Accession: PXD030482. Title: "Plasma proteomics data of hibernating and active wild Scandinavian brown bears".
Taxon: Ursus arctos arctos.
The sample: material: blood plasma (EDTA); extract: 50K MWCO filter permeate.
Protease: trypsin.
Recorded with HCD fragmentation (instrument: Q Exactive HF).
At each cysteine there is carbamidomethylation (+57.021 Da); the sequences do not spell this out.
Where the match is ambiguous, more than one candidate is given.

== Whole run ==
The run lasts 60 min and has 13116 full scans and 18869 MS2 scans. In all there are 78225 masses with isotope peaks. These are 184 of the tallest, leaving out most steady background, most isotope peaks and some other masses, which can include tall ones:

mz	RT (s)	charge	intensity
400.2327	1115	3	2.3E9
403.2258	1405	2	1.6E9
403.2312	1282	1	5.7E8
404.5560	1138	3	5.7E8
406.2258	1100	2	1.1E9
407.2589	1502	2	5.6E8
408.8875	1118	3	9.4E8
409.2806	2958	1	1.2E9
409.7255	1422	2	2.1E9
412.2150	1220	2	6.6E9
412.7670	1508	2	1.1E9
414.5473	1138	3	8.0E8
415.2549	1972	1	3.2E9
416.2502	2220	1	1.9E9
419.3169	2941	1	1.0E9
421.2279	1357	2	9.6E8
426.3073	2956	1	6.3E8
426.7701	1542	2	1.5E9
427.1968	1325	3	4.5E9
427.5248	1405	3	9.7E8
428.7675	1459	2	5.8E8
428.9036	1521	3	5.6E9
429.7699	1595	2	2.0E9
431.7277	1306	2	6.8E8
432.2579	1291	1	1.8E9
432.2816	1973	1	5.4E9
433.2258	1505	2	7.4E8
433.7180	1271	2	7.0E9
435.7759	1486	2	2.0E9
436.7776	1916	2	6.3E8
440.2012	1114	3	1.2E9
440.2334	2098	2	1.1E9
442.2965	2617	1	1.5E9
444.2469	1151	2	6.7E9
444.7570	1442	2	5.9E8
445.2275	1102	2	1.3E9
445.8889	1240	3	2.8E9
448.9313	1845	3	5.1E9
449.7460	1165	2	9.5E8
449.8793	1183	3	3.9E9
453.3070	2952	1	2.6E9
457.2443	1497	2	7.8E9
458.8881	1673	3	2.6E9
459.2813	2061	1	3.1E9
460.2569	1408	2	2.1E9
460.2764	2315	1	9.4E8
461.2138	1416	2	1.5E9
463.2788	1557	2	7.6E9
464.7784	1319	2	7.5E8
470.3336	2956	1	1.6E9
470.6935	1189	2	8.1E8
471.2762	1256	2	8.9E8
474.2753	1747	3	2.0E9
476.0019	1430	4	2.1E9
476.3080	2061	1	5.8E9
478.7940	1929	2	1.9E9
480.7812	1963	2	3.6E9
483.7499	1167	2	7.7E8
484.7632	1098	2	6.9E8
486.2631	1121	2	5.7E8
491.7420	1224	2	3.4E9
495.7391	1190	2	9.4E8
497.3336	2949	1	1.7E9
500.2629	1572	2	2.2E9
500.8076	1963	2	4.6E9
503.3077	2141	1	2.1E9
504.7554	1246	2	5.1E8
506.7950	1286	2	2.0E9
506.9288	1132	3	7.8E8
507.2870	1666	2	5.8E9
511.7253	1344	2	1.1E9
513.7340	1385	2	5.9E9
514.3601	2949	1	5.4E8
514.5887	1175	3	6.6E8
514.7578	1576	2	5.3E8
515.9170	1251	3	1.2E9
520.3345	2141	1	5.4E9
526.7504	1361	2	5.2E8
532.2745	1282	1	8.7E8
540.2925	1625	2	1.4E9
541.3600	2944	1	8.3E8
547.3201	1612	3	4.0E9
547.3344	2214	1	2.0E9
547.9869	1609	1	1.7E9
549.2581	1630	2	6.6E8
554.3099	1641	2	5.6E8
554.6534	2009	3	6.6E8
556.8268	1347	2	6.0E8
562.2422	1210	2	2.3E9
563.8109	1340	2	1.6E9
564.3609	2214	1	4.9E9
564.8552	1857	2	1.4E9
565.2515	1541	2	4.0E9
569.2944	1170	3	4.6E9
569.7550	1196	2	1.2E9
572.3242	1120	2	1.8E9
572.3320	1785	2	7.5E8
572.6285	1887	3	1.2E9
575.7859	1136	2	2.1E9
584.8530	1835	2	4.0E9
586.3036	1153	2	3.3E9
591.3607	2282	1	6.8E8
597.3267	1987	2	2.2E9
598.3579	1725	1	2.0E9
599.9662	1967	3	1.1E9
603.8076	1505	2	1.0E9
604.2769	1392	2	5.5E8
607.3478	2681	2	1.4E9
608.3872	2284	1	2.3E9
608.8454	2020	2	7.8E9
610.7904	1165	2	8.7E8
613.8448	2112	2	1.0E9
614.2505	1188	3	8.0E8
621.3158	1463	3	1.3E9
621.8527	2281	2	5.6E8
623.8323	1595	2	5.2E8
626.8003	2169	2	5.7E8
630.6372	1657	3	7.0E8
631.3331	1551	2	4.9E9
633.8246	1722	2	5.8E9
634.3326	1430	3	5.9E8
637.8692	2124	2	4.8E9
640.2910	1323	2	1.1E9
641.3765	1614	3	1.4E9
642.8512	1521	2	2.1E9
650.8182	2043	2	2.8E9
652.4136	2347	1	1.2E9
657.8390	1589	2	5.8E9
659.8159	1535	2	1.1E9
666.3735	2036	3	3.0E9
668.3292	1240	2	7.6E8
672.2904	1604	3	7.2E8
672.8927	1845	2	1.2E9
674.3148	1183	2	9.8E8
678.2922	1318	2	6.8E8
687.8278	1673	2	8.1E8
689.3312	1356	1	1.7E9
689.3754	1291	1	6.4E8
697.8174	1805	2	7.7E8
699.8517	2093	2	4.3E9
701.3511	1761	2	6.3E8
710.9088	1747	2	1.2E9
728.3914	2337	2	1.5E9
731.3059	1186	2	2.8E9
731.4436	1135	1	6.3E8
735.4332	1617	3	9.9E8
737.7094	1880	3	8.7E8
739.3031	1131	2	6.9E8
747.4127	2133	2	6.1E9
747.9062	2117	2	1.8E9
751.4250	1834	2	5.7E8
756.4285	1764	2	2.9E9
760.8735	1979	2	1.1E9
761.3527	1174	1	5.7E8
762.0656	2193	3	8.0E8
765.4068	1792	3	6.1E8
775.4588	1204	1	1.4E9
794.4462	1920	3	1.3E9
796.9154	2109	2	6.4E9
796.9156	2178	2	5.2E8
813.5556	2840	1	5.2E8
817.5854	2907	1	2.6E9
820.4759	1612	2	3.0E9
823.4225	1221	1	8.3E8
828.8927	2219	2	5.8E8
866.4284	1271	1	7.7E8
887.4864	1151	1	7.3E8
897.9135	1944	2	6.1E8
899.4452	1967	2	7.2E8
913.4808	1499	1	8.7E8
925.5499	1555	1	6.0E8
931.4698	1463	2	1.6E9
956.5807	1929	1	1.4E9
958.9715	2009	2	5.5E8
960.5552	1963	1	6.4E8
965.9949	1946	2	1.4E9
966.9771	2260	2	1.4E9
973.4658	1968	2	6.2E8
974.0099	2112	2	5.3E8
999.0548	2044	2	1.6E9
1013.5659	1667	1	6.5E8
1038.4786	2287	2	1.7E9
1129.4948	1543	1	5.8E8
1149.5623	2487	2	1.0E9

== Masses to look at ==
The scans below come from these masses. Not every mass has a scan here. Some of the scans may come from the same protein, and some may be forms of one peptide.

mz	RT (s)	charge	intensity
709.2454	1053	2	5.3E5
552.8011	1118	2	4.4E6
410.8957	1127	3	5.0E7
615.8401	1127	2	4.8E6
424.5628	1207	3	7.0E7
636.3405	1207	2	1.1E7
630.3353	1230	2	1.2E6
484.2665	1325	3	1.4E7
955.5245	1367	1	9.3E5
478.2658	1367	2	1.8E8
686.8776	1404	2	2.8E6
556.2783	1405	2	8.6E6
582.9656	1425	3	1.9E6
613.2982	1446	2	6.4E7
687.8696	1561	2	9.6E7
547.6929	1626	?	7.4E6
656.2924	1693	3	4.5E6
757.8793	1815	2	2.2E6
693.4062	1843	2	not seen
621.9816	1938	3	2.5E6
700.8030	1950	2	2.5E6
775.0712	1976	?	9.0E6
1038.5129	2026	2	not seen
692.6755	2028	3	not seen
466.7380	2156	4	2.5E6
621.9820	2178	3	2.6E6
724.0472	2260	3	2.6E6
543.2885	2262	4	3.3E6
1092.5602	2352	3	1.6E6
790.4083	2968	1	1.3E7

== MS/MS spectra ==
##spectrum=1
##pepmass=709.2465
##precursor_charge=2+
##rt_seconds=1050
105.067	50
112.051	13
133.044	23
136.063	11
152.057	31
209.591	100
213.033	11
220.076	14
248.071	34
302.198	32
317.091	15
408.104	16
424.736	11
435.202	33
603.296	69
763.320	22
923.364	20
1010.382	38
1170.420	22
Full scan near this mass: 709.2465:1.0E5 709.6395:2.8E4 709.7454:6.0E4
Peak annotations: 435.202 is y4, 603.296 is y6, 763.320 is y7, 923.364 is y8, 1010.382 is y9, 1170.420 is y10, 248.071 is b2, 408.104 is b3, 220.076 is a2, 133.044 is imm. C(cam)
Top hit: SCCSCCPAGCAK (98%)
Protein: Metallothionein-3 (A0A452RQP6, Ursus americanus)

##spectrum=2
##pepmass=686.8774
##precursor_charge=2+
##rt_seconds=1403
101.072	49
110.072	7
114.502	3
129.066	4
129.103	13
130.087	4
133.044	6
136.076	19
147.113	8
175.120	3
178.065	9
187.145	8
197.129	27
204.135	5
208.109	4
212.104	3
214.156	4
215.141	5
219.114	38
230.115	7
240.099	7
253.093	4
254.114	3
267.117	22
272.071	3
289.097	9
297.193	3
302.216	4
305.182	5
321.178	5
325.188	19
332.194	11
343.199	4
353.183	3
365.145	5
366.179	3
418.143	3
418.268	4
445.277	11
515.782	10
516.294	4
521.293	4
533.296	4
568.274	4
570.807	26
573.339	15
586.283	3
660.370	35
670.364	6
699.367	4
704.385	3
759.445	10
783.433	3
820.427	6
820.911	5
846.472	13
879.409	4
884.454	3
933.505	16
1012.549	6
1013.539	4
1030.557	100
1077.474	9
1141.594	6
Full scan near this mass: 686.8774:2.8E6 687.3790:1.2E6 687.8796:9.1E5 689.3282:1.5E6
Peak annotations: 147.113 is y1, 332.194 is y3, 445.277 is y4, 573.339 is y6, 660.370 is y7, 759.445 is y8, 846.472 is y9, 933.505 is y10, 1030.557 is y11, 515.782 is y11^2, 215.141 is b2, 343.199 is b3, 129.103 is y1-H2O, 130.087 is y1-NH3, 1012.549 is y11-H2O, 1013.539 is y11-NH3, 1141.594 is y12-NH3, 570.807 is y12-H2O^2, 197.129 is b2-H2O, 325.188 is b3-H2O, 187.145 is a2, 129.066 is GA internal, 212.104 is TQ-H2O internal, 230.115 is TQ internal, 101.072 is imm. Q
Top hit: LTQPSSVSGALGQK (99%)
Protein: Ig-like domain-containing protein (A0A452R3D9, Ursus americanus)

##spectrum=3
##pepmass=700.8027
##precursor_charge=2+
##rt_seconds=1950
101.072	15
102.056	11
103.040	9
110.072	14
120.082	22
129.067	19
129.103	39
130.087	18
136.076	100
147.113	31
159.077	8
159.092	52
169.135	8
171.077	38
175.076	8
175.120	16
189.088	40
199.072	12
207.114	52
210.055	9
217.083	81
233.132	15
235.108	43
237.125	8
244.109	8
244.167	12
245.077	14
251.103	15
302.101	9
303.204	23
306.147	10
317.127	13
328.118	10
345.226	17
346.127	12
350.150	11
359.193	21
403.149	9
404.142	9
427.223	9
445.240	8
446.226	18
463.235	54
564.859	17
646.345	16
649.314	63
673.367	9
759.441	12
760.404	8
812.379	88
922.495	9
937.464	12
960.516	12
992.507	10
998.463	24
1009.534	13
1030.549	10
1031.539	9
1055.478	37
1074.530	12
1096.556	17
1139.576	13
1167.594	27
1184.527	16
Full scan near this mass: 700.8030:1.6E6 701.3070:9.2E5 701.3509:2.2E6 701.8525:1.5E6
Peak annotations: 147.113 is y1, 303.204 is y3, 463.235 is y4, 649.314 is y5, 812.379 is y6, 998.463 is y7, 1055.478 is y8, 1184.527 is y9, 217.083 is b2, 346.127 is b3, 403.149 is b4, 129.103 is y1-H2O, 130.087 is y1-NH3, 199.072 is b2-H2O, 328.118 is b3-H2O, 189.088 is a2, 244.109 is GW internal, 245.077 is DE internal, 302.101 is DEG internal, 317.127 is CGV internal, 350.150 is WY internal, 404.142 is WCG internal, 102.056 is imm. E, 136.076 is imm. Y, 159.092 is imm. W
Top hit: TDEGWYWCGVK (99%)
Protein: Polymeric immunoglobulin receptor (PIGR, A0A452VNG5, Ursus maritimus)

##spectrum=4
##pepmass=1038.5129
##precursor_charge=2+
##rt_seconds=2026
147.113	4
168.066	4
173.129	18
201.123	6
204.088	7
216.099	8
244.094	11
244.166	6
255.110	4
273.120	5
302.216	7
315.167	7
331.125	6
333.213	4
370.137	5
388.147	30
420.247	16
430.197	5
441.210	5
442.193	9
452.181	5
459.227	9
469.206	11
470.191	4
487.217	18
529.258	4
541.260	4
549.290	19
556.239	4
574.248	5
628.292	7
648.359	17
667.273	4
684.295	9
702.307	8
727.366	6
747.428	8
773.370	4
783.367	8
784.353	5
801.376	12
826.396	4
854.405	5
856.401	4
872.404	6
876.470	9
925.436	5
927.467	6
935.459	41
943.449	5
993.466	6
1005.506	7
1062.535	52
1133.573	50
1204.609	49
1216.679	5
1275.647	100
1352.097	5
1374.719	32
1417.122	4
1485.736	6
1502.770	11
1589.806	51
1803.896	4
Peak annotations: 147.113 is y1, 333.213 is y3, 420.247 is y4, 549.290 is y5, 648.359 is y6, 747.428 is y7, 876.470 is y8, 1005.506 is y9, 1062.535 is y10, 1133.573 is y11, 1204.609 is y12, 1275.647 is y13, 1374.719 is y14, 1502.770 is y15, 1589.806 is y16, 1803.896 is y18, 273.120 is b3, 388.147 is b4, 487.217 is b5, 574.248 is b6, 702.307 is b7, 801.376 is b8, 943.449 is b10, 1485.736 is y15-NH3, 255.110 is b3-H2O, 370.137 is b4-H2O, 469.206 is b5-H2O, 470.191 is b5-NH3, 556.239 is b6-H2O, 684.295 is b7-H2O, 783.367 is b8-H2O, 784.353 is b8-NH3, 854.405 is b9-H2O, 925.436 is b10-H2O, 216.099 is SQ internal, 244.094 is QD internal, 315.167 is VSQ internal, 331.125 is SQD internal, 430.197 is SQDV internal
Top hit: GSQDVSQVAAAGEEVVESSVK (99%)
Protein: Polymeric immunoglobulin receptor (PIGR, A0A452VNG5, Ursus maritimus)

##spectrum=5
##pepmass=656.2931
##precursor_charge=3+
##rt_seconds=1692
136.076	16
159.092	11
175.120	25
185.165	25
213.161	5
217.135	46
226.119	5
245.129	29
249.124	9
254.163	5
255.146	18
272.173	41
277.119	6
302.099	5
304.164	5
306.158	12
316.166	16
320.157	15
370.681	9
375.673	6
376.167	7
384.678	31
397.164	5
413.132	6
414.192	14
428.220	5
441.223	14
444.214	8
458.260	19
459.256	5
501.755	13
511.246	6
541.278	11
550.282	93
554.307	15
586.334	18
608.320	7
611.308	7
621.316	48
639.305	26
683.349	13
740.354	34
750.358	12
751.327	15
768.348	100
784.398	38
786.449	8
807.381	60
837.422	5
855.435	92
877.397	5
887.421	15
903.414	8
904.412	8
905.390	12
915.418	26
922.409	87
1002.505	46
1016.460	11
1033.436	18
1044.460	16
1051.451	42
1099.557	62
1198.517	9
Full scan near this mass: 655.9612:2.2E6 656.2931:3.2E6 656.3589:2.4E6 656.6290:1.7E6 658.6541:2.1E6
Peak annotations: 175.120 is y1, 272.173 is y2, 621.316 is y4, 750.358 is y5, 807.381 is y6, 922.409 is y7, 1051.451 is y8, 1198.517 is y9, 903.414 is y14^2, 414.192 is b3, 511.246 is b4, 639.305 is b5, 320.157 is b5^2, 768.348 is b6, 384.678 is b6^2, 915.418 is b7, 1044.460 is b8, 254.163 is y2-H2O, 255.146 is y2-NH3, 441.223 is y3-NH3, 905.390 is y7-NH3, 1033.436 is y8-H2O, 397.164 is b3-NH3, 751.327 is b6-NH3, 375.673 is b6-H2O^2, 376.167 is b6-NH3^2, 611.308 is a5, 740.354 is a6, 887.421 is a7, 1016.460 is a8, 226.119 is PQ internal, 249.124 is EF-CO internal, 277.119 is EF internal, 302.099 is EN[Deamidated]G internal, 608.320 is PRPQE internal, 136.076 is imm. Y, 159.092 is imm. W
Top hit: CPRPQEFEN[Deamidated]GEYWPR isolated at M+1 (90%)
Protein: Complement factor B (CFB, A0A452SH51, Ursus americanus)

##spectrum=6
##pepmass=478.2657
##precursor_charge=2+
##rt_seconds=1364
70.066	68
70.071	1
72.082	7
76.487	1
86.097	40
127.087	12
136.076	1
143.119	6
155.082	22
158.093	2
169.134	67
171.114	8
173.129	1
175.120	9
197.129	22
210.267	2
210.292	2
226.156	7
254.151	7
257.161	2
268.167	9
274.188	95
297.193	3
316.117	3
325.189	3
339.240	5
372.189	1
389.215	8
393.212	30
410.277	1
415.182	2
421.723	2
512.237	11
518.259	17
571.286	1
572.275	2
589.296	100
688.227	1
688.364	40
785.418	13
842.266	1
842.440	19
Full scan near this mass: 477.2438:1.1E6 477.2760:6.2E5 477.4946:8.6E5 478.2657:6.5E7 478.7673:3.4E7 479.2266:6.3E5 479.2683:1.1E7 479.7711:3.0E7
Peak annotations: 175.120 is y1, 274.188 is y2, 389.215 is y3, 518.259 is y4, 589.296 is y5, 688.364 is y6, 785.418 is y7, 393.212 is y7^2, 842.440 is y8, 421.723 is y8^2, 171.114 is b2, 268.167 is b3, 158.093 is y1-NH3, 257.161 is y2-NH3, 372.189 is y3-NH3, 571.286 is y5-H2O, 572.275 is y5-NH3, 143.119 is a2, 127.087 is GP-CO internal, 155.082 is GP internal, 169.134 is PV-CO internal, 197.129 is PV internal, 254.151 is GPV internal, 316.117 is AED internal, 325.189 is GPVA internal, 415.182 is VAED internal, 512.237 is PVAED internal, 70.066 is imm. P, 72.082 is imm. V, 86.097 is imm. L/I
Top hit: LGPVAEDVR (99%)
Protein: Apolipoprotein A-IV (APOA4, A0A8M1FT95, Ursus maritimus)

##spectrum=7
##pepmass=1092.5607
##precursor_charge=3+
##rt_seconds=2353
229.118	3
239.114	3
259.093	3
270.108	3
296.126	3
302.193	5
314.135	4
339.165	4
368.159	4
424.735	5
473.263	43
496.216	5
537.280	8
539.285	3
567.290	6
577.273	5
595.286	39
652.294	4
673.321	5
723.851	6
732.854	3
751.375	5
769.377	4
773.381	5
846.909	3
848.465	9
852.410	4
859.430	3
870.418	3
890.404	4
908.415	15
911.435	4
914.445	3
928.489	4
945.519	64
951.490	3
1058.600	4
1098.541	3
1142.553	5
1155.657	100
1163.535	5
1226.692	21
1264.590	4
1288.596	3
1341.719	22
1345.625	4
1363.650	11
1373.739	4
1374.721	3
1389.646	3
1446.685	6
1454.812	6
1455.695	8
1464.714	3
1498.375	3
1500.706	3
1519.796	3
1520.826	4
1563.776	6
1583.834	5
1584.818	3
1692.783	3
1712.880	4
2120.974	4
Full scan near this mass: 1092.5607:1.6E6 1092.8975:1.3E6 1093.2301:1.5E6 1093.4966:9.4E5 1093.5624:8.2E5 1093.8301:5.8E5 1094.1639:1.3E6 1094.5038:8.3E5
Peak annotations: 537.280 is y4, 848.465 is y7, 424.735 is y7^2, 945.519 is y8, 473.263 is y8^2, 1058.600 is y9, 1155.657 is y10, 1226.692 is y11, 1341.719 is y12, 1454.812 is y13, 1583.834 is y14, 1712.880 is y15, 239.114 is b2, 368.159 is b3, 496.216 is b5, 595.286 is b6, 908.415 is b9, 1163.535 is b12, 1264.590 is b13, 1363.650 is b14, 1464.714 is b15, 732.854 is b15^2, 1563.776 is b16, 846.909 is b17^2, 911.435 is b18^2, 928.489 is y8-NH3, 577.273 is b6-H2O, 890.404 is b9-H2O, 673.321 is b14-H2O^2, 1446.685 is b15-H2O, 723.851 is b15-H2O^2, 773.381 is b16-H2O^2, 567.290 is a6, 229.118 is VE internal, 259.093 is EE internal, 296.126 is PSE-H2O internal, 314.135 is PSE internal
Top hit: THEAGVPSEPSATVTVEELDAPLPPTLSFQR (75%)

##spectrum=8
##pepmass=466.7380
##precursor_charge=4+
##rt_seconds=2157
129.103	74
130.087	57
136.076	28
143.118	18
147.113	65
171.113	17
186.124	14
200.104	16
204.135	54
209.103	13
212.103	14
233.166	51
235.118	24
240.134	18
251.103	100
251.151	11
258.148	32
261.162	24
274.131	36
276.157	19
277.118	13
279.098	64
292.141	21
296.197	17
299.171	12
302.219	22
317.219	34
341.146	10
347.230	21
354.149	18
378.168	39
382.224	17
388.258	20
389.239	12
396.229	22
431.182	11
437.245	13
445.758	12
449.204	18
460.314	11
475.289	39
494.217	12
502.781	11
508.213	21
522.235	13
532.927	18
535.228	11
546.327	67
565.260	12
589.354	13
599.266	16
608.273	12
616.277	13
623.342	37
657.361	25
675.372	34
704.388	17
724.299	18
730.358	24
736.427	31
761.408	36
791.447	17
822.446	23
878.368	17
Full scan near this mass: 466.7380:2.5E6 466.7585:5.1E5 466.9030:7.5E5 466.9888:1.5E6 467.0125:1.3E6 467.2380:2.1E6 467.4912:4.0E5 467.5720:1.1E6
Peak annotations: 147.113 is y1, 276.157 is y2, 389.239 is y3, 623.342 is y5, 736.427 is y6, 437.245 is y7^2, 730.358 is y13^2, 532.927 is y14^3, 171.113 is b2, 129.103 is y1-H2O, 130.087 is y1-NH3, 258.148 is y2-H2O, 143.118 is a2, 292.141 is GPH internal
Top hit: LGPHAGDVEDHLSFLEK (99%)
Protein: Apolipoprotein A-IV (APOA4, A0A8M1FT95, Ursus maritimus)

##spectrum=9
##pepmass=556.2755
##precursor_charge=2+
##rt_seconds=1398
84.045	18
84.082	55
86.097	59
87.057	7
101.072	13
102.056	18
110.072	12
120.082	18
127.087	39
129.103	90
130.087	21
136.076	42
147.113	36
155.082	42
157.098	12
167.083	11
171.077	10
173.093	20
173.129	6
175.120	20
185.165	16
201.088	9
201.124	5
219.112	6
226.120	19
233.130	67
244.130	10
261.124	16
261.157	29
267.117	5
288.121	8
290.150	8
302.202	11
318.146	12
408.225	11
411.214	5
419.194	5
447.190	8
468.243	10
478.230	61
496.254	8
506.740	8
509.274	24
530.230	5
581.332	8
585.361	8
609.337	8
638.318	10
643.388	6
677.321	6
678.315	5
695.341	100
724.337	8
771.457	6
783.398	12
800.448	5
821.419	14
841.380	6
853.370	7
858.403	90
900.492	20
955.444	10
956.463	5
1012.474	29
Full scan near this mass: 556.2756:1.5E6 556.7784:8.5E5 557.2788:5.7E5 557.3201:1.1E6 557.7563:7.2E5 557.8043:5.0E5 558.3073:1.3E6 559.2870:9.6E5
Peak annotations: 147.113 is y1, 261.157 is y2, 408.225 is y3, 509.274 is y4, 638.318 is y5, 695.341 is y6, 858.403 is y7, 955.444 is y8, 478.230 is y8^2, 1012.474 is y9, 506.740 is y9^2, 157.098 is b2, 130.087 is y1-NH3, 244.130 is y2-NH3, 677.321 is y6-H2O, 678.315 is y6-NH3, 841.380 is y7-NH3, 129.103 is a2, 127.087 is GP-CO internal, 155.082 is GP internal, 233.130 is PY-CO internal, 261.124 is PY internal, 288.121 is GET internal, 318.146 is GPY internal, 447.190 is PYGE internal, 84.045 is imm. E-H2O, 84.082 is imm. K-NH3, 87.057 is imm. N, 102.056 is imm. E, 120.082 is imm. F, 136.076 is imm. Y
Top hit: VGPYGETFNK (99%)
Protein: Apolipoprotein A-IV (APOA4, A0A8M1FT95, Ursus maritimus)

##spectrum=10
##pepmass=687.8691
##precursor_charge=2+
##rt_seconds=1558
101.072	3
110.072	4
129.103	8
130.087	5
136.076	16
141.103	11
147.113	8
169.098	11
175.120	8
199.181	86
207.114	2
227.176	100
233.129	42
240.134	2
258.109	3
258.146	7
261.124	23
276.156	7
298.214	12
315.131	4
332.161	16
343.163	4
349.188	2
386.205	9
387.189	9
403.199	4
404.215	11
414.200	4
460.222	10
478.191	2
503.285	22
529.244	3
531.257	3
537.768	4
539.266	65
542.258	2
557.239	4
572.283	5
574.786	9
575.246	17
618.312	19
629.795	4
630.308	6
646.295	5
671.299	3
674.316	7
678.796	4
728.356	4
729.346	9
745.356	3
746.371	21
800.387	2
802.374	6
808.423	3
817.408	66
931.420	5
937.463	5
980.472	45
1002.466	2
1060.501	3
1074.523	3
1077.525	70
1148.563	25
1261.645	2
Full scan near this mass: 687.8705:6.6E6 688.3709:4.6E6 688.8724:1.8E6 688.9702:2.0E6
Peak annotations: 147.113 is y1, 276.156 is y2, 404.215 is y3, 503.285 is y4, 618.312 is y5, 746.371 is y6, 817.408 is y7, 980.472 is y8, 1077.525 is y9, 539.266 is y9^2, 1148.563 is y10, 574.786 is y10^2, 1261.645 is y11, 227.176 is b2, 298.214 is b3, 129.103 is y1-H2O, 130.087 is y1-NH3, 258.146 is y2-H2O, 386.205 is y3-H2O, 387.189 is y3-NH3, 728.356 is y6-H2O, 729.346 is y6-NH3, 800.387 is y7-NH3, 1060.501 is y9-NH3, 199.181 is a2, 141.103 is AP-CO internal, 169.098 is AP internal, 233.129 is PY-CO internal, 258.109 is QE internal, 261.124 is PY internal, 315.131 is AQD internal, 332.161 is APY internal, 343.163 is QDV internal, 403.199 is APYA internal, 414.200 is AQDV internal, 460.222 is PYAQ internal, 575.246 is PYAQD internal, 674.316 is PYAQDV internal, 101.072 is imm. Q, 136.076 is imm. Y
Top hit: ILAPYAQDVQEK (99%)
Protein: Apolipoprotein A-IV (APOA4, A0A8M1FT95, Ursus maritimus)

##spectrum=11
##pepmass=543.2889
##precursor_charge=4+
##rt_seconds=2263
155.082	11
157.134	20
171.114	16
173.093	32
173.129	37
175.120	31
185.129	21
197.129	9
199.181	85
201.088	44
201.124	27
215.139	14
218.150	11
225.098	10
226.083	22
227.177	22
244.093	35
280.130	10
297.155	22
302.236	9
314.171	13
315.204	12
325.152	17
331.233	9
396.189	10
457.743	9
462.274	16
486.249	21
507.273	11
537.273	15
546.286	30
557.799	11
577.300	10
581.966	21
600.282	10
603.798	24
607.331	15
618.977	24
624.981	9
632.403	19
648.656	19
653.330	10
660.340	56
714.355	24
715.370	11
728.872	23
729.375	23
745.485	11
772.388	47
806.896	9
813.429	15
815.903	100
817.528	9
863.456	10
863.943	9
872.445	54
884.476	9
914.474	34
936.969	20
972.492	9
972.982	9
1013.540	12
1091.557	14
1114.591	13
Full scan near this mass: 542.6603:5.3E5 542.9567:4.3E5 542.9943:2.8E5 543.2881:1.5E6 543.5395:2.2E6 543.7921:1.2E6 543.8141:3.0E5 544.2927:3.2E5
Peak annotations: 175.120 is y1, 607.331 is y4, 1091.557 is y8, 546.286 is y8^2, 603.798 is y9^2, 660.340 is y10^2, 728.872 is y11^2, 486.249 is y11^3, 772.388 is y12^2, 815.903 is y13^2, 872.445 is y14^2, 581.966 is y14^3, 936.969 is y15^2, 624.981 is y15^3, 972.492 is y16^2, 648.656 is y16^3, 227.177 is b2, 537.273 is y8-H2O^2, 806.896 is y13-H2O^2, 863.943 is y14-NH3^2, 199.181 is a2, 157.134 is LA-CO internal, 173.093 is AE-CO internal, 173.129 is LS-CO internal, 185.129 is LA internal, 201.088 is AE internal, 201.124 is LS internal, 225.098 is SH internal, 314.171 is LAE internal, 729.375 is y11^2 iso1
Top hit: LLAELSSHLDQQVEEFRR (99%)
Protein: Apolipoprotein A-IV (APOA4, A0A8M1FT95, Ursus maritimus)
Probably co-isolated: ENVAVTVTVHDFPAK, charge 3, m/z 542.96; its peaks: 218.150 is y2, 244.093 is b2, 315.204 is y3, 462.274 is y4, 577.300 is y5, 714.355 is y6, 813.429 is y7, 914.474 is y8, 1013.540 is y9, 1114.591 is y10

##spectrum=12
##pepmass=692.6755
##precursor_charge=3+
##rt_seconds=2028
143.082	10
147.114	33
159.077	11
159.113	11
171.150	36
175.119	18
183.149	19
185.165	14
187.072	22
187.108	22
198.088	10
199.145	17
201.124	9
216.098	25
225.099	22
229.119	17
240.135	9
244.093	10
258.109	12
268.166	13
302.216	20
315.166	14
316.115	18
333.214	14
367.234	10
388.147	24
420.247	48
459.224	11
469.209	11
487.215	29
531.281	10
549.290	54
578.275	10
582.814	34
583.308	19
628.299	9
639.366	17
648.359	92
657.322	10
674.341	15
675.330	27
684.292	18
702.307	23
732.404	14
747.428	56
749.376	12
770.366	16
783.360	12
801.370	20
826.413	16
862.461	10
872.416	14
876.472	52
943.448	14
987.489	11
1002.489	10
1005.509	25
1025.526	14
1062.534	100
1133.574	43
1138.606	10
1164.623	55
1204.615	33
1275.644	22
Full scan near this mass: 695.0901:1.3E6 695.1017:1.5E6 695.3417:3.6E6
Same neutral mass as scan 4, in a different charge state and at about the same time. The peaks in common include scan 4's y6, y7, y8, y9, y10, y11, y12 and y13.
Peak annotations: 147.114 is y1, 333.214 is y3, 420.247 is y4, 549.290 is y5, 648.359 is y6, 747.428 is y7, 876.472 is y8, 1005.509 is y9, 1062.534 is y10, 1133.574 is y11, 1204.615 is y12, 1275.644 is y13, 388.147 is b4, 487.215 is b5, 702.307 is b7, 801.370 is b8, 872.416 is b9, 943.448 is b10, 531.281 is y5-H2O, 469.209 is b5-H2O, 684.292 is b7-H2O, 783.360 is b8-H2O, 459.224 is a5, 143.082 is AA internal, 159.077 is GE-CO internal, 159.113 is VS-CO internal, 171.150 is VV-CO internal, 187.072 is GE internal, 187.108 is VS internal, 198.088 is SQ-H2O internal, 199.145 is VV internal, 201.124 is EV-CO internal, 216.098 is SQ internal, 229.119 is EV internal, 244.093 is QD internal, 258.109 is AGE internal, 315.166 is VSQ internal, 316.115 is GEE internal
Top hit: GSQDVSQVAAAGEEVVESSVK (99%)
Protein: Polymeric immunoglobulin receptor (PIGR, A0A452VNG5, Ursus maritimus)

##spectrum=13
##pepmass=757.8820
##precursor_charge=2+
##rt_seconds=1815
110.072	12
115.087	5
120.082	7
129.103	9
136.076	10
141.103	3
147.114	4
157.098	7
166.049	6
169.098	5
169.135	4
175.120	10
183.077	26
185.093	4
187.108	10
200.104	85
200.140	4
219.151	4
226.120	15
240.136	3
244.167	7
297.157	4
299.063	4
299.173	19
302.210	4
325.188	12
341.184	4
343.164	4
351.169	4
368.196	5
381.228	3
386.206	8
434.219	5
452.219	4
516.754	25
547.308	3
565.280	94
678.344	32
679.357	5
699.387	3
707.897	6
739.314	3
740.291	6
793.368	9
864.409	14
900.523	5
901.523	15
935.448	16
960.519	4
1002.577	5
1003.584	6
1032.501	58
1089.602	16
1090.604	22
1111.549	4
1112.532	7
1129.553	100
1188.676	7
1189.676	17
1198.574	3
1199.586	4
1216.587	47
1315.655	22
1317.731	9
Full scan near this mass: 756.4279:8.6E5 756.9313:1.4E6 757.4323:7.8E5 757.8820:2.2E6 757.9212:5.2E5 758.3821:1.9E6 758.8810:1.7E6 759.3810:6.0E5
Peak annotations: 175.120 is y1, 434.219 is y3, 547.308 is y4, 678.344 is y5, 793.368 is y6, 864.409 is y7, 935.448 is y8, 1032.501 is y9, 516.754 is y9^2, 1129.553 is y10, 565.280 is y10^2, 1216.587 is y11, 1315.655 is y12, 200.104 is b2, 299.173 is b3, 386.206 is b4, 1111.549 is y10-H2O, 1112.532 is y10-NH3, 1198.574 is y11-H2O, 183.077 is b2-NH3, 368.196 is b4-H2O, 141.103 is PA-CO internal, 157.098 is SP-CO internal, 169.098 is PA internal, 185.093 is SP internal, 187.108 is VS internal, 240.136 is PAA internal, 452.219 is PPAAD internal, 1199.586 is y11-H2O iso1
Top hit: AQVSPPAADMLQMR (99%)
Protein: Peptidase inhibitor 16 (PI16, A0A8M1H0I0, Ursus maritimus)

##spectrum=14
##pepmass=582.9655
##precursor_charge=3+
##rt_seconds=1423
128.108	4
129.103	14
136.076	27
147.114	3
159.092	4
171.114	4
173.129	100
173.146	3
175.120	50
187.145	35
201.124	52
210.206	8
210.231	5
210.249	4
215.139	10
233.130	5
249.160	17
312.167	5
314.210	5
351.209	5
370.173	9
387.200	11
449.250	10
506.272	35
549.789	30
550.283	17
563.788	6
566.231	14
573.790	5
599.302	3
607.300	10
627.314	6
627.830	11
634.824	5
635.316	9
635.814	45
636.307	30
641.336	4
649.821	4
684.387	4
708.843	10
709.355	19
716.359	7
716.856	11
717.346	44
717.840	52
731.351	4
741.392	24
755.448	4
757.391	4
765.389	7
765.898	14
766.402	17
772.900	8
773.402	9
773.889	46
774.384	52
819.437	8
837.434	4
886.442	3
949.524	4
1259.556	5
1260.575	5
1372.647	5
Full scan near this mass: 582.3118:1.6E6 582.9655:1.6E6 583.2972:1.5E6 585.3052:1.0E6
Peak annotations: 175.120 is y1, 387.200 is y3, 741.392 is y7, 449.250 is y8^2, 506.272 is y9^2, 549.789 is y10^2, 607.300 is y11^2, 635.814 is y12^2, 717.346 is y13^2, 773.889 is y14^2, 201.124 is b2, 314.210 is b3, 370.173 is y3-NH3, 627.314 is y6-NH3, 173.129 is a2, 171.114 is GI internal, 136.076 is imm. Y, 774.384 is y14^2 iso1
Top hit: TVIYGN[Deamidated]SNRPSGIPDR (85%); alternatively TVIYGNSN[Deamidated]RPSGIPDR (15%)
Same sequence; the site is what is uncertain.
Protein: a variant or close relative of Ig-like domain-containing protein (A0A452R3D9, Ursus americanus)

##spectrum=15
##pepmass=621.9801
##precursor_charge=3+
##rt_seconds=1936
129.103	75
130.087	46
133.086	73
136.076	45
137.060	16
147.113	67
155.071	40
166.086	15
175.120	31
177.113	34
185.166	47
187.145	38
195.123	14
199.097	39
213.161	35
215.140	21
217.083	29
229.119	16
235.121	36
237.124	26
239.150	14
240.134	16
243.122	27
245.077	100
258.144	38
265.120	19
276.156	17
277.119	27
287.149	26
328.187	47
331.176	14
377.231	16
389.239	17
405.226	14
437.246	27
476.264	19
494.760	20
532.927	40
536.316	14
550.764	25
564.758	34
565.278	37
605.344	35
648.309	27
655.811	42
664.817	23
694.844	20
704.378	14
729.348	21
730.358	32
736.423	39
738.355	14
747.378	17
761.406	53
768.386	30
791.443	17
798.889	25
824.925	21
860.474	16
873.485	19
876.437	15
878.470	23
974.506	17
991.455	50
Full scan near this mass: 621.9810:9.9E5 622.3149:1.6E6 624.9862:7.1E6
The same neutral mass as scan 8, in a different charge state, but 4 min earlier. The peaks in common include that scan's y1, y2, y3, y6, y7^2, y13^2 and y14^3.
Peak annotations: 147.113 is y1, 276.156 is y2, 389.239 is y3, 195.123 is y3^2, 536.316 is y4, 736.423 is y6, 873.485 is y7, 437.246 is y7^2, 494.760 is y8^2, 694.844 is y12^2, 730.358 is y13^2, 798.889 is y14^2, 532.927 is y14^3, 565.278 is y15^3, 405.226 is b4, 476.264 is b5, 648.309 is b7, 747.378 is b8, 991.455 is b10, 564.758 is b11^2, 664.817 is b13^2, 738.355 is b14^2, 129.103 is y1-H2O, 130.087 is y1-NH3, 258.144 is y2-H2O, 550.764 is y9-NH3^2, 655.811 is b13-H2O^2, 729.348 is b14-H2O^2, 377.231 is a4
Top hit: LGPHAGDVEDHLSFLEK (99%)
Protein: Apolipoprotein A-IV (APOA4, A0A8M1FT95, Ursus maritimus)

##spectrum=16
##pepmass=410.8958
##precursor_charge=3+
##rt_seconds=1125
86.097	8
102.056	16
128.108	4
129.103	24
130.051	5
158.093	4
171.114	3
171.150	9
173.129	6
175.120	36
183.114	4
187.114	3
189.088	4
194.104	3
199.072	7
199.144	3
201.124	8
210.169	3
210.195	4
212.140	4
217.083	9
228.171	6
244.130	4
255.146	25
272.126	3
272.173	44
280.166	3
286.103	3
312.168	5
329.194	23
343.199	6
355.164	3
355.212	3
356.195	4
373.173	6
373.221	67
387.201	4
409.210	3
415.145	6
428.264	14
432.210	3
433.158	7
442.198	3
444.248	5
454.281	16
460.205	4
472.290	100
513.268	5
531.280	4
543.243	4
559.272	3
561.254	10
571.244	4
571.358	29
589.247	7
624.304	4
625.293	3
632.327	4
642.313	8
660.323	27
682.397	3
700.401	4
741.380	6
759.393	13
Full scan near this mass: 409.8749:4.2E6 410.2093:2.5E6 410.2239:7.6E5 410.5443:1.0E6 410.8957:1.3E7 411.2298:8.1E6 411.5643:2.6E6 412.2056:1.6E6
Peak annotations: 175.120 is y1, 272.173 is y2, 373.221 is y3, 187.114 is y3^2, 472.290 is y4, 571.358 is y5, 700.401 is y6, 228.171 is b2, 343.199 is b3, 444.248 is b4, 531.280 is b5, 660.323 is b6, 759.393 is b7, 158.093 is y1-NH3, 255.146 is y2-NH3, 355.212 is y3-H2O, 356.195 is y3-NH3, 454.281 is y4-H2O, 682.397 is y6-H2O, 513.268 is b5-H2O, 642.313 is b6-H2O, 741.380 is b7-H2O, 632.327 is a6, 171.150 is VV-CO internal, 173.129 is VT-CO internal, 183.114 is VT-H2O internal, 189.088 is TS internal, 199.072 is DT-H2O internal, 199.144 is VV internal, 201.124 is VT internal, 217.083 is DT internal, 244.130 is KD internal, 432.210 is KDTS internal, 433.158 is DTSE internal, 102.056 is imm. E
Top hit: VKDTSEVVTPR (95%); alternatively KVDTSEVVTPR (5%)
The peaks leave doubt about the order of one residue pair.
Protein: Complement factor B (CFB, A0A452SH51, Ursus americanus)

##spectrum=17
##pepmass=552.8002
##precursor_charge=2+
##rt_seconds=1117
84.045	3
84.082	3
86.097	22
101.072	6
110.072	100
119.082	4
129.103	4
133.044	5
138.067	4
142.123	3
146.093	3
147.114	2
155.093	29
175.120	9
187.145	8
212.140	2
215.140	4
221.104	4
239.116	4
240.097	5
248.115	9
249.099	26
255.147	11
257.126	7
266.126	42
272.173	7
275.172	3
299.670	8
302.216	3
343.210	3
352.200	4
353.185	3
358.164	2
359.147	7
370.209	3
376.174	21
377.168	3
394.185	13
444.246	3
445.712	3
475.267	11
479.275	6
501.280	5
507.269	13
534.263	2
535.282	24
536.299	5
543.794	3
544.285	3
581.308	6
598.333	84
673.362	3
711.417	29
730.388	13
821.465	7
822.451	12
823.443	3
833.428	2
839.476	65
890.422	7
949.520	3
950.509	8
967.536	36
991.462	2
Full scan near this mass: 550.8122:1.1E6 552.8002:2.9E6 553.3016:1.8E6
Peak annotations: 175.120 is y1, 272.173 is y2, 343.210 is y3, 501.280 is y5, 598.333 is y6, 299.670 is y6^2, 711.417 is y7, 839.476 is y8, 967.536 is y9, 266.126 is b2, 394.185 is b3, 507.269 is b4, 833.428 is b8, 255.147 is y2-NH3, 581.308 is y6-NH3, 821.465 is y8-H2O, 822.451 is y8-NH3, 949.520 is y9-H2O, 950.509 is y9-NH3, 475.267 is y9-H2O^2, 248.115 is b2-H2O, 249.099 is b2-NH3, 376.174 is b3-H2O, 479.275 is a4, 543.794 is precursor-H2O^2, 544.285 is precursor-NH3^2, 257.126 is QQ internal, 370.209 is QQL internal, 84.045 is imm. Q-NH3, 86.097 is imm. L/I, 101.072 is imm. Q, 110.072 is imm. H
Top hit: HQQLPGTAPR (99%)
Protein: a variant or close relative of Ig-like domain-containing protein (A0A452R3D9, Ursus americanus)

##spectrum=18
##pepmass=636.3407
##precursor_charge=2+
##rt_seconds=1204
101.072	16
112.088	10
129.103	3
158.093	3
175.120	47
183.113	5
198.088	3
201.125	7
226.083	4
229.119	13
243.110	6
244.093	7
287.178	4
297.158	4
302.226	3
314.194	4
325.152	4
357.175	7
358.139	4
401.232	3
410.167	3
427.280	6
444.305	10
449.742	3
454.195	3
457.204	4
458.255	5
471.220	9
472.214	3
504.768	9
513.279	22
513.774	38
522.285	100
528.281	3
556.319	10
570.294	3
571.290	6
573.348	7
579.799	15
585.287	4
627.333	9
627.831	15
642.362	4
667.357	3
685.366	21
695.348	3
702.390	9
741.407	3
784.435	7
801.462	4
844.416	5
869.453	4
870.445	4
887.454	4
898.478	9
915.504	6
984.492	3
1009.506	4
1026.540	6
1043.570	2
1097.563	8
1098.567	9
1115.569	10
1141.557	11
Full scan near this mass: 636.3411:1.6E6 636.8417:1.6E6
Peak annotations: 175.120 is y1, 444.305 is y3, 573.348 is y4, 702.390 is y5, 801.462 is y6, 401.232 is y6^2, 915.504 is y7, 458.255 is y7^2, 1043.570 is y8, 522.285 is y8^2, 579.799 is y9^2, 229.119 is b2, 357.175 is b3, 471.220 is b4, 570.294 is b5, 1097.563 is b9, 158.093 is y1-NH3, 314.194 is y2-NH3, 427.280 is y3-NH3, 556.319 is y4-NH3, 685.366 is y5-NH3, 784.435 is y6-NH3, 898.478 is y7-NH3, 449.742 is y7-NH3^2, 1026.540 is y8-NH3, 513.279 is y8-H2O^2, 513.774 is y8-NH3^2, 1141.557 is y9-NH3, 571.290 is y9-NH3^2, 454.195 is b4-NH3, 201.125 is a2, 627.333 is precursor-H2O^2, 627.831 is precursor-NH3^2, 243.110 is QN internal, 244.093 is DQ internal, 358.139 is DQN internal, 457.204 is DQNV internal, 528.281 is EELR internal, 101.072 is imm. Q, 112.088 is imm. R-NH3, 1098.567 is b9 iso1
Top hit: IDQNVEELRR (99%)
Protein: Apolipoprotein A-IV (APOA4, A0A8M1FT95, Ursus maritimus)

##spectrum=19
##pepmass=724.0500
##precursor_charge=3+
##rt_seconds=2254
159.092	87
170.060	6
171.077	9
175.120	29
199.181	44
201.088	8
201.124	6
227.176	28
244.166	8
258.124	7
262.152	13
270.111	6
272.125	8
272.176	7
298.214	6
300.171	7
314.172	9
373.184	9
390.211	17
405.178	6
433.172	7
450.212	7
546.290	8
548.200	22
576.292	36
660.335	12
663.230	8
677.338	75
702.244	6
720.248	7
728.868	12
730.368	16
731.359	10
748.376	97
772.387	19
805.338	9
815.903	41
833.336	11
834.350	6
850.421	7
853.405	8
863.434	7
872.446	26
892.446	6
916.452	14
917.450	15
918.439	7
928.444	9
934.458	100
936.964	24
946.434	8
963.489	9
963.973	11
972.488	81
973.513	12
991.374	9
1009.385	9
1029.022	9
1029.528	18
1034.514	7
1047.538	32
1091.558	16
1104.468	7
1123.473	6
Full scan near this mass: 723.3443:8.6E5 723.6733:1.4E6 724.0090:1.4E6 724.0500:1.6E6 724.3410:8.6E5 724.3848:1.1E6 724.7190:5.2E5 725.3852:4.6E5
Same neutral mass as scan 11, in a different charge state and at about the same time. Shared peaks include scan 11's y8^2, y10^2, y11^2, y12^2, y13^2, y14^2, y15^2 and y16^2.
Peak annotations: 175.120 is y1, 963.489 is y7, 1091.558 is y8, 546.290 is y8^2, 660.335 is y10^2, 728.868 is y11^2, 772.387 is y12^2, 815.903 is y13^2, 872.446 is y14^2, 936.964 is y15^2, 972.488 is y16^2, 1029.022 is y17^2, 227.176 is b2, 298.214 is b3, 863.434 is y14-H2O^2, 928.444 is y15-NH3^2, 963.973 is y16-NH3^2, 199.181 is a2, 314.172 is LAE internal, 1029.528 is y17^2 iso1
Top hit: LLAELSSHLDQQVEEFRR (99%)
Protein: Apolipoprotein A-IV (APOA4, A0A8M1FT95, Ursus maritimus)

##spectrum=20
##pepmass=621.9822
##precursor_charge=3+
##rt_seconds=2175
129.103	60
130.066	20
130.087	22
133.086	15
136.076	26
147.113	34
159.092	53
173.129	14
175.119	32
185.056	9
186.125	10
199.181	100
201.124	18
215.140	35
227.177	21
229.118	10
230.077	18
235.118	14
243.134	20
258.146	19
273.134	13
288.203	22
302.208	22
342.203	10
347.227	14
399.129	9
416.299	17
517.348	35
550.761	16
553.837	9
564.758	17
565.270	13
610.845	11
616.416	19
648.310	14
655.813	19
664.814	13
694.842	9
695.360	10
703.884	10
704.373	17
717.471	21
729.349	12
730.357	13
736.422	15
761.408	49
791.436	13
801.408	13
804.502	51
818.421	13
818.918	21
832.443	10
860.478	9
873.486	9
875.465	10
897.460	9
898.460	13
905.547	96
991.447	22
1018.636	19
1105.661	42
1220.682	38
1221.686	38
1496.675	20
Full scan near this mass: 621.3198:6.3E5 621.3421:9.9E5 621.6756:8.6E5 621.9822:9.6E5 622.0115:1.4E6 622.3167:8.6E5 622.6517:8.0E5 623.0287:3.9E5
The same neutral mass as scan 8, in a different charge state and at about the same time. Recurring here: scan 8's y1, y6 and y13^2.
Peak annotations: 147.113 is y1, 736.422 is y6, 873.486 is y7, 694.842 is y12^2, 730.357 is y13^2, 648.310 is b7, 991.447 is b10, 564.758 is b11^2, 664.814 is b13^2, 129.103 is y1-H2O, 130.087 is y1-NH3, 258.146 is y2-H2O, 130.066 is y2-NH3^2, 550.761 is y9-NH3^2, 655.813 is b13-H2O^2, 729.349 is b14-H2O^2
Top hit: LGPHAGDVEDHLSFLEK (90%)
Protein: Apolipoprotein A-IV (APOA4, A0A8M1FT95, Ursus maritimus)
Probably co-isolated: LLDNWDSLTSTVTKLR, charge 3, m/z 621.34; its peaks: 175.119 is y1, 227.177 is b2, 288.203 is y2, 342.203 is b3, 416.299 is y3, 517.348 is y4, 616.416 is y5, 905.547 is y8, 1105.661 is y10, 1220.682 is y11

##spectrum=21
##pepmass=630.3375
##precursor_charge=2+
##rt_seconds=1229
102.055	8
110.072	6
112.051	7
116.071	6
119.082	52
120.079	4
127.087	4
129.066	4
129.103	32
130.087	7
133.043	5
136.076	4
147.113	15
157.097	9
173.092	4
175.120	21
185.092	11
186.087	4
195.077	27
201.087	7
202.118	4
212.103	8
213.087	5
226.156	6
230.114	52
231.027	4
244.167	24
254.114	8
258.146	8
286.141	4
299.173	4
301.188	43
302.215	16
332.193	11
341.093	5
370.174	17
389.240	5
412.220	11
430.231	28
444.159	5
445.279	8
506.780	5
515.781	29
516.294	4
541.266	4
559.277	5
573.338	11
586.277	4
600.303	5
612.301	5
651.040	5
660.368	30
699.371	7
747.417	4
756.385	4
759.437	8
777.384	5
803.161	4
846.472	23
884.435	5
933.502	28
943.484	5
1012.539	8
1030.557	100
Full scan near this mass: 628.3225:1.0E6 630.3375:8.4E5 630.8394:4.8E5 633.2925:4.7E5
Against scan 2, the neutral mass is about 113.08 Da lighter. Shared peaks include that scan's y4, y6, y7, y8, y9, y10, y11 and y11^2. Moved by the same mass: scan 2's b3 to 230.114 (b2 here).
Peak annotations: 147.113 is y1, 332.193 is y3, 445.279 is y4, 573.338 is y6, 660.368 is y7, 759.437 is y8, 846.472 is y9, 933.502 is y10, 1030.557 is y11, 515.781 is y11^2, 230.114 is b2, 600.303 is b6, 129.103 is y1-H2O, 130.087 is y1-NH3, 258.146 is y2-NH3, 1012.539 is y11-H2O, 506.780 is y11-H2O^2, 212.103 is b2-H2O, 213.087 is b2-NH3, 202.118 is a2, 299.173 is a3, 129.066 is GA internal, 157.097 is PS-CO internal, 185.092 is PS internal, 186.087 is GQ internal
Top hit: TQPSSVSGALGQK (99%)
Protein: Ig-like domain-containing protein (A0A452R3D9, Ursus americanus)

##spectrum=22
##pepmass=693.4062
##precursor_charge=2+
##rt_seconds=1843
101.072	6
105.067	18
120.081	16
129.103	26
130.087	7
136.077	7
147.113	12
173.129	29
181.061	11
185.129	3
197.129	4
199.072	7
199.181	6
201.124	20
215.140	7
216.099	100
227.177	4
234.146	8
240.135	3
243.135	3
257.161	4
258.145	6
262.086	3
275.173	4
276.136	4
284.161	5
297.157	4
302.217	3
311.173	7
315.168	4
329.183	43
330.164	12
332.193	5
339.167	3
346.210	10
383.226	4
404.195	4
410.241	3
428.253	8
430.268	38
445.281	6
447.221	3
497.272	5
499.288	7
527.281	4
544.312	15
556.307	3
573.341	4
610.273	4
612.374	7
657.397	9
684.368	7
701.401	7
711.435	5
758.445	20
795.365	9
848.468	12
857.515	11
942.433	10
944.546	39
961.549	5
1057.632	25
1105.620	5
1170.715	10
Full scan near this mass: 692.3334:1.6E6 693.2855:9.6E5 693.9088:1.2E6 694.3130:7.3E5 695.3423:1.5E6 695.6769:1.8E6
Peak annotations: 147.113 is y1, 234.146 is y2, 430.268 is y4, 544.312 is y5, 657.397 is y6, 758.445 is y7, 857.515 is y8, 944.546 is y9, 1057.632 is y10, 1170.715 is y11, 216.099 is b2, 329.183 is b3, 129.103 is y1-H2O, 130.087 is y1-NH3, 527.281 is y5-NH3, 199.072 is b2-NH3, 311.173 is b3-H2O, 173.129 is IS-CO internal, 197.129 is PV internal, 199.181 is II-CO internal, 201.124 is IS internal, 215.140 is TL internal, 227.177 is II internal, 284.161 is PVS internal, 428.253 is VTLN internal, 101.072 is imm. Q
Top hit: SQIISVTLNPVSK (99%)
Protein: Polymeric immunoglobulin receptor (PIGR, A0A452VNG5, Ursus maritimus)

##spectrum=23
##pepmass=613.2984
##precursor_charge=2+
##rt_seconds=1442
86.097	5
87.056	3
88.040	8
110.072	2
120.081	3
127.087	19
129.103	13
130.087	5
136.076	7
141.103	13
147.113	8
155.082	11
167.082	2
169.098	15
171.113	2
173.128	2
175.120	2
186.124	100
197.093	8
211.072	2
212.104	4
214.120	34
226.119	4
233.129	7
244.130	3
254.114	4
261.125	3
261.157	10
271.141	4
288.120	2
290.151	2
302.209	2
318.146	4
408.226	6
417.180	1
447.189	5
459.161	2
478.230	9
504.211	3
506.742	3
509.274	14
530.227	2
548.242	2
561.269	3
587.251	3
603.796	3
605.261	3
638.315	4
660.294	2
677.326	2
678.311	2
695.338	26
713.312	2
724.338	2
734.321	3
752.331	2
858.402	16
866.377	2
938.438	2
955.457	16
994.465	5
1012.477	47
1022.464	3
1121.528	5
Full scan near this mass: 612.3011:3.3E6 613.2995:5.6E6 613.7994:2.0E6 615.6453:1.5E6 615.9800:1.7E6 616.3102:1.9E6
Relative to scan 9, this peptide measures about 114.05 Da heavier. Shared peaks include scan 9's y4, y5, y6, y7, y8, y8^2, y9 and y9^2. Shifted by that mass: scan 9's b2 to 271.141 (b3 here).
Peak annotations: 147.113 is y1, 261.157 is y2, 408.226 is y3, 509.274 is y4, 638.315 is y5, 695.338 is y6, 858.402 is y7, 955.457 is y8, 478.230 is y8^2, 1012.477 is y9, 506.742 is y9^2, 214.120 is b2, 271.141 is b3, 129.103 is y1-H2O, 130.087 is y1-NH3, 244.130 is y2-NH3, 677.326 is y6-H2O, 678.311 is y6-NH3, 938.438 is y8-NH3, 994.465 is y9-H2O, 197.093 is b2-NH3, 254.114 is b3-NH3, 87.056 is a1, 186.124 is a2, 127.087 is GP-CO internal, 155.082 is GP internal, 233.129 is PY-CO internal, 261.125 is PY internal, 288.120 is GET internal, 318.146 is GPY internal, 447.189 is PYGE internal, 120.081 is imm. F, 136.076 is imm. Y
Top hit: NVGPYGETFNK (99%)
Protein: Apolipoprotein A-IV (APOA4, A0A8M1FT95, Ursus maritimus)

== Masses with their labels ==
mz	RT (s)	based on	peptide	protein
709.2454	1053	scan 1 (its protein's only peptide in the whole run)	SCCSCCPAGCAK	Metallothionein-3 (A0A452RQP6) (rests on one peptide)
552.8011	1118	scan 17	HQQLPGTAPR	a variant or close relative of Ig-like domain-containing protein (A0A452R3D9)
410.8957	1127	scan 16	VKDTSEVVTPR	CFB
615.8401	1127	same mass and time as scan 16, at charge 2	VKDTSEVVTPR	CFB
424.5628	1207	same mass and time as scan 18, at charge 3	IDQNVEELRR	APOA4
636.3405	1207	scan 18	IDQNVEELRR	APOA4
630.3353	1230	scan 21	TQPSSVSGALGQK	Ig-like domain-containing protein (A0A452R3D9)
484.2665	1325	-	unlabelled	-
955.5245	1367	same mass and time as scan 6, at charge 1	LGPVAEDVR	APOA4
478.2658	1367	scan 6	LGPVAEDVR	APOA4
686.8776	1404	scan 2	LTQPSSVSGALGQK	Ig-like domain-containing protein (A0A452R3D9)
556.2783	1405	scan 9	VGPYGETFNK	APOA4
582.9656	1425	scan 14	TVIYGN[Deamidated]SNRPSGIPDR (site uncertain)	a variant or close relative of Ig-like domain-containing protein (A0A452R3D9)
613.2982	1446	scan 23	NVGPYGETFNK	APOA4
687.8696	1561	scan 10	ILAPYAQDVQEK	APOA4
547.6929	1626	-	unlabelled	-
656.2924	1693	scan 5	CPRPQEFEN[Deamidated]GEYWPR isolated at M+1	CFB
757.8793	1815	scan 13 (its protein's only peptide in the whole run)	AQVSPPAADMLQMR	PI16 (rests on one peptide)
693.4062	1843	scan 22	SQIISVTLNPVSK	PIGR
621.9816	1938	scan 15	LGPHAGDVEDHLSFLEK	APOA4
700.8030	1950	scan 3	TDEGWYWCGVK	PIGR
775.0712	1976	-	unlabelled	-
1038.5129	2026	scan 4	GSQDVSQVAAAGEEVVESSVK	PIGR
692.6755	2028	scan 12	GSQDVSQVAAAGEEVVESSVK	PIGR
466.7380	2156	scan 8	LGPHAGDVEDHLSFLEK	APOA4
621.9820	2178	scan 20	LGPHAGDVEDHLSFLEK	APOA4
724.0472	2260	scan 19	LLAELSSHLDQQVEEFRR	APOA4
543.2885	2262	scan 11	LLAELSSHLDQQVEEFRR	APOA4
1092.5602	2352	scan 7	THEAGVPSEPSATVTVEELDAPLPPTLSFQR (uncertain)	-
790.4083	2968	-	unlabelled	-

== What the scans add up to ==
- Scans 2, 14, 17 and 21: 4 peptides of Ig-like domain-containing protein (A0A452R3D9, Ursus americanus) or of its close relatives.
- Scans 3, 4, 12 and 22: 3 peptides of Polymeric immunoglobulin receptor (PIGR, A0A452VNG5, Ursus maritimus). These scans cover residues 523-546 and 567-587 of its 761 residues.
- Scans 5 and 16: 2 peptides of Complement factor B (CFB, A0A452SH51, Ursus americanus). These scans cover residues 103-117 and 673-683 of its 768 residues.
- Scans 6, 8, 9, 10, 11, 15, 18, 19, 20 and 23: 7 peptides of Apolipoprotein A-IV (APOA4, A0A8M1FT95, Ursus maritimus). These scans cover residues 212-233, 267-275, 288-316 and 329-345 of its 382 residues.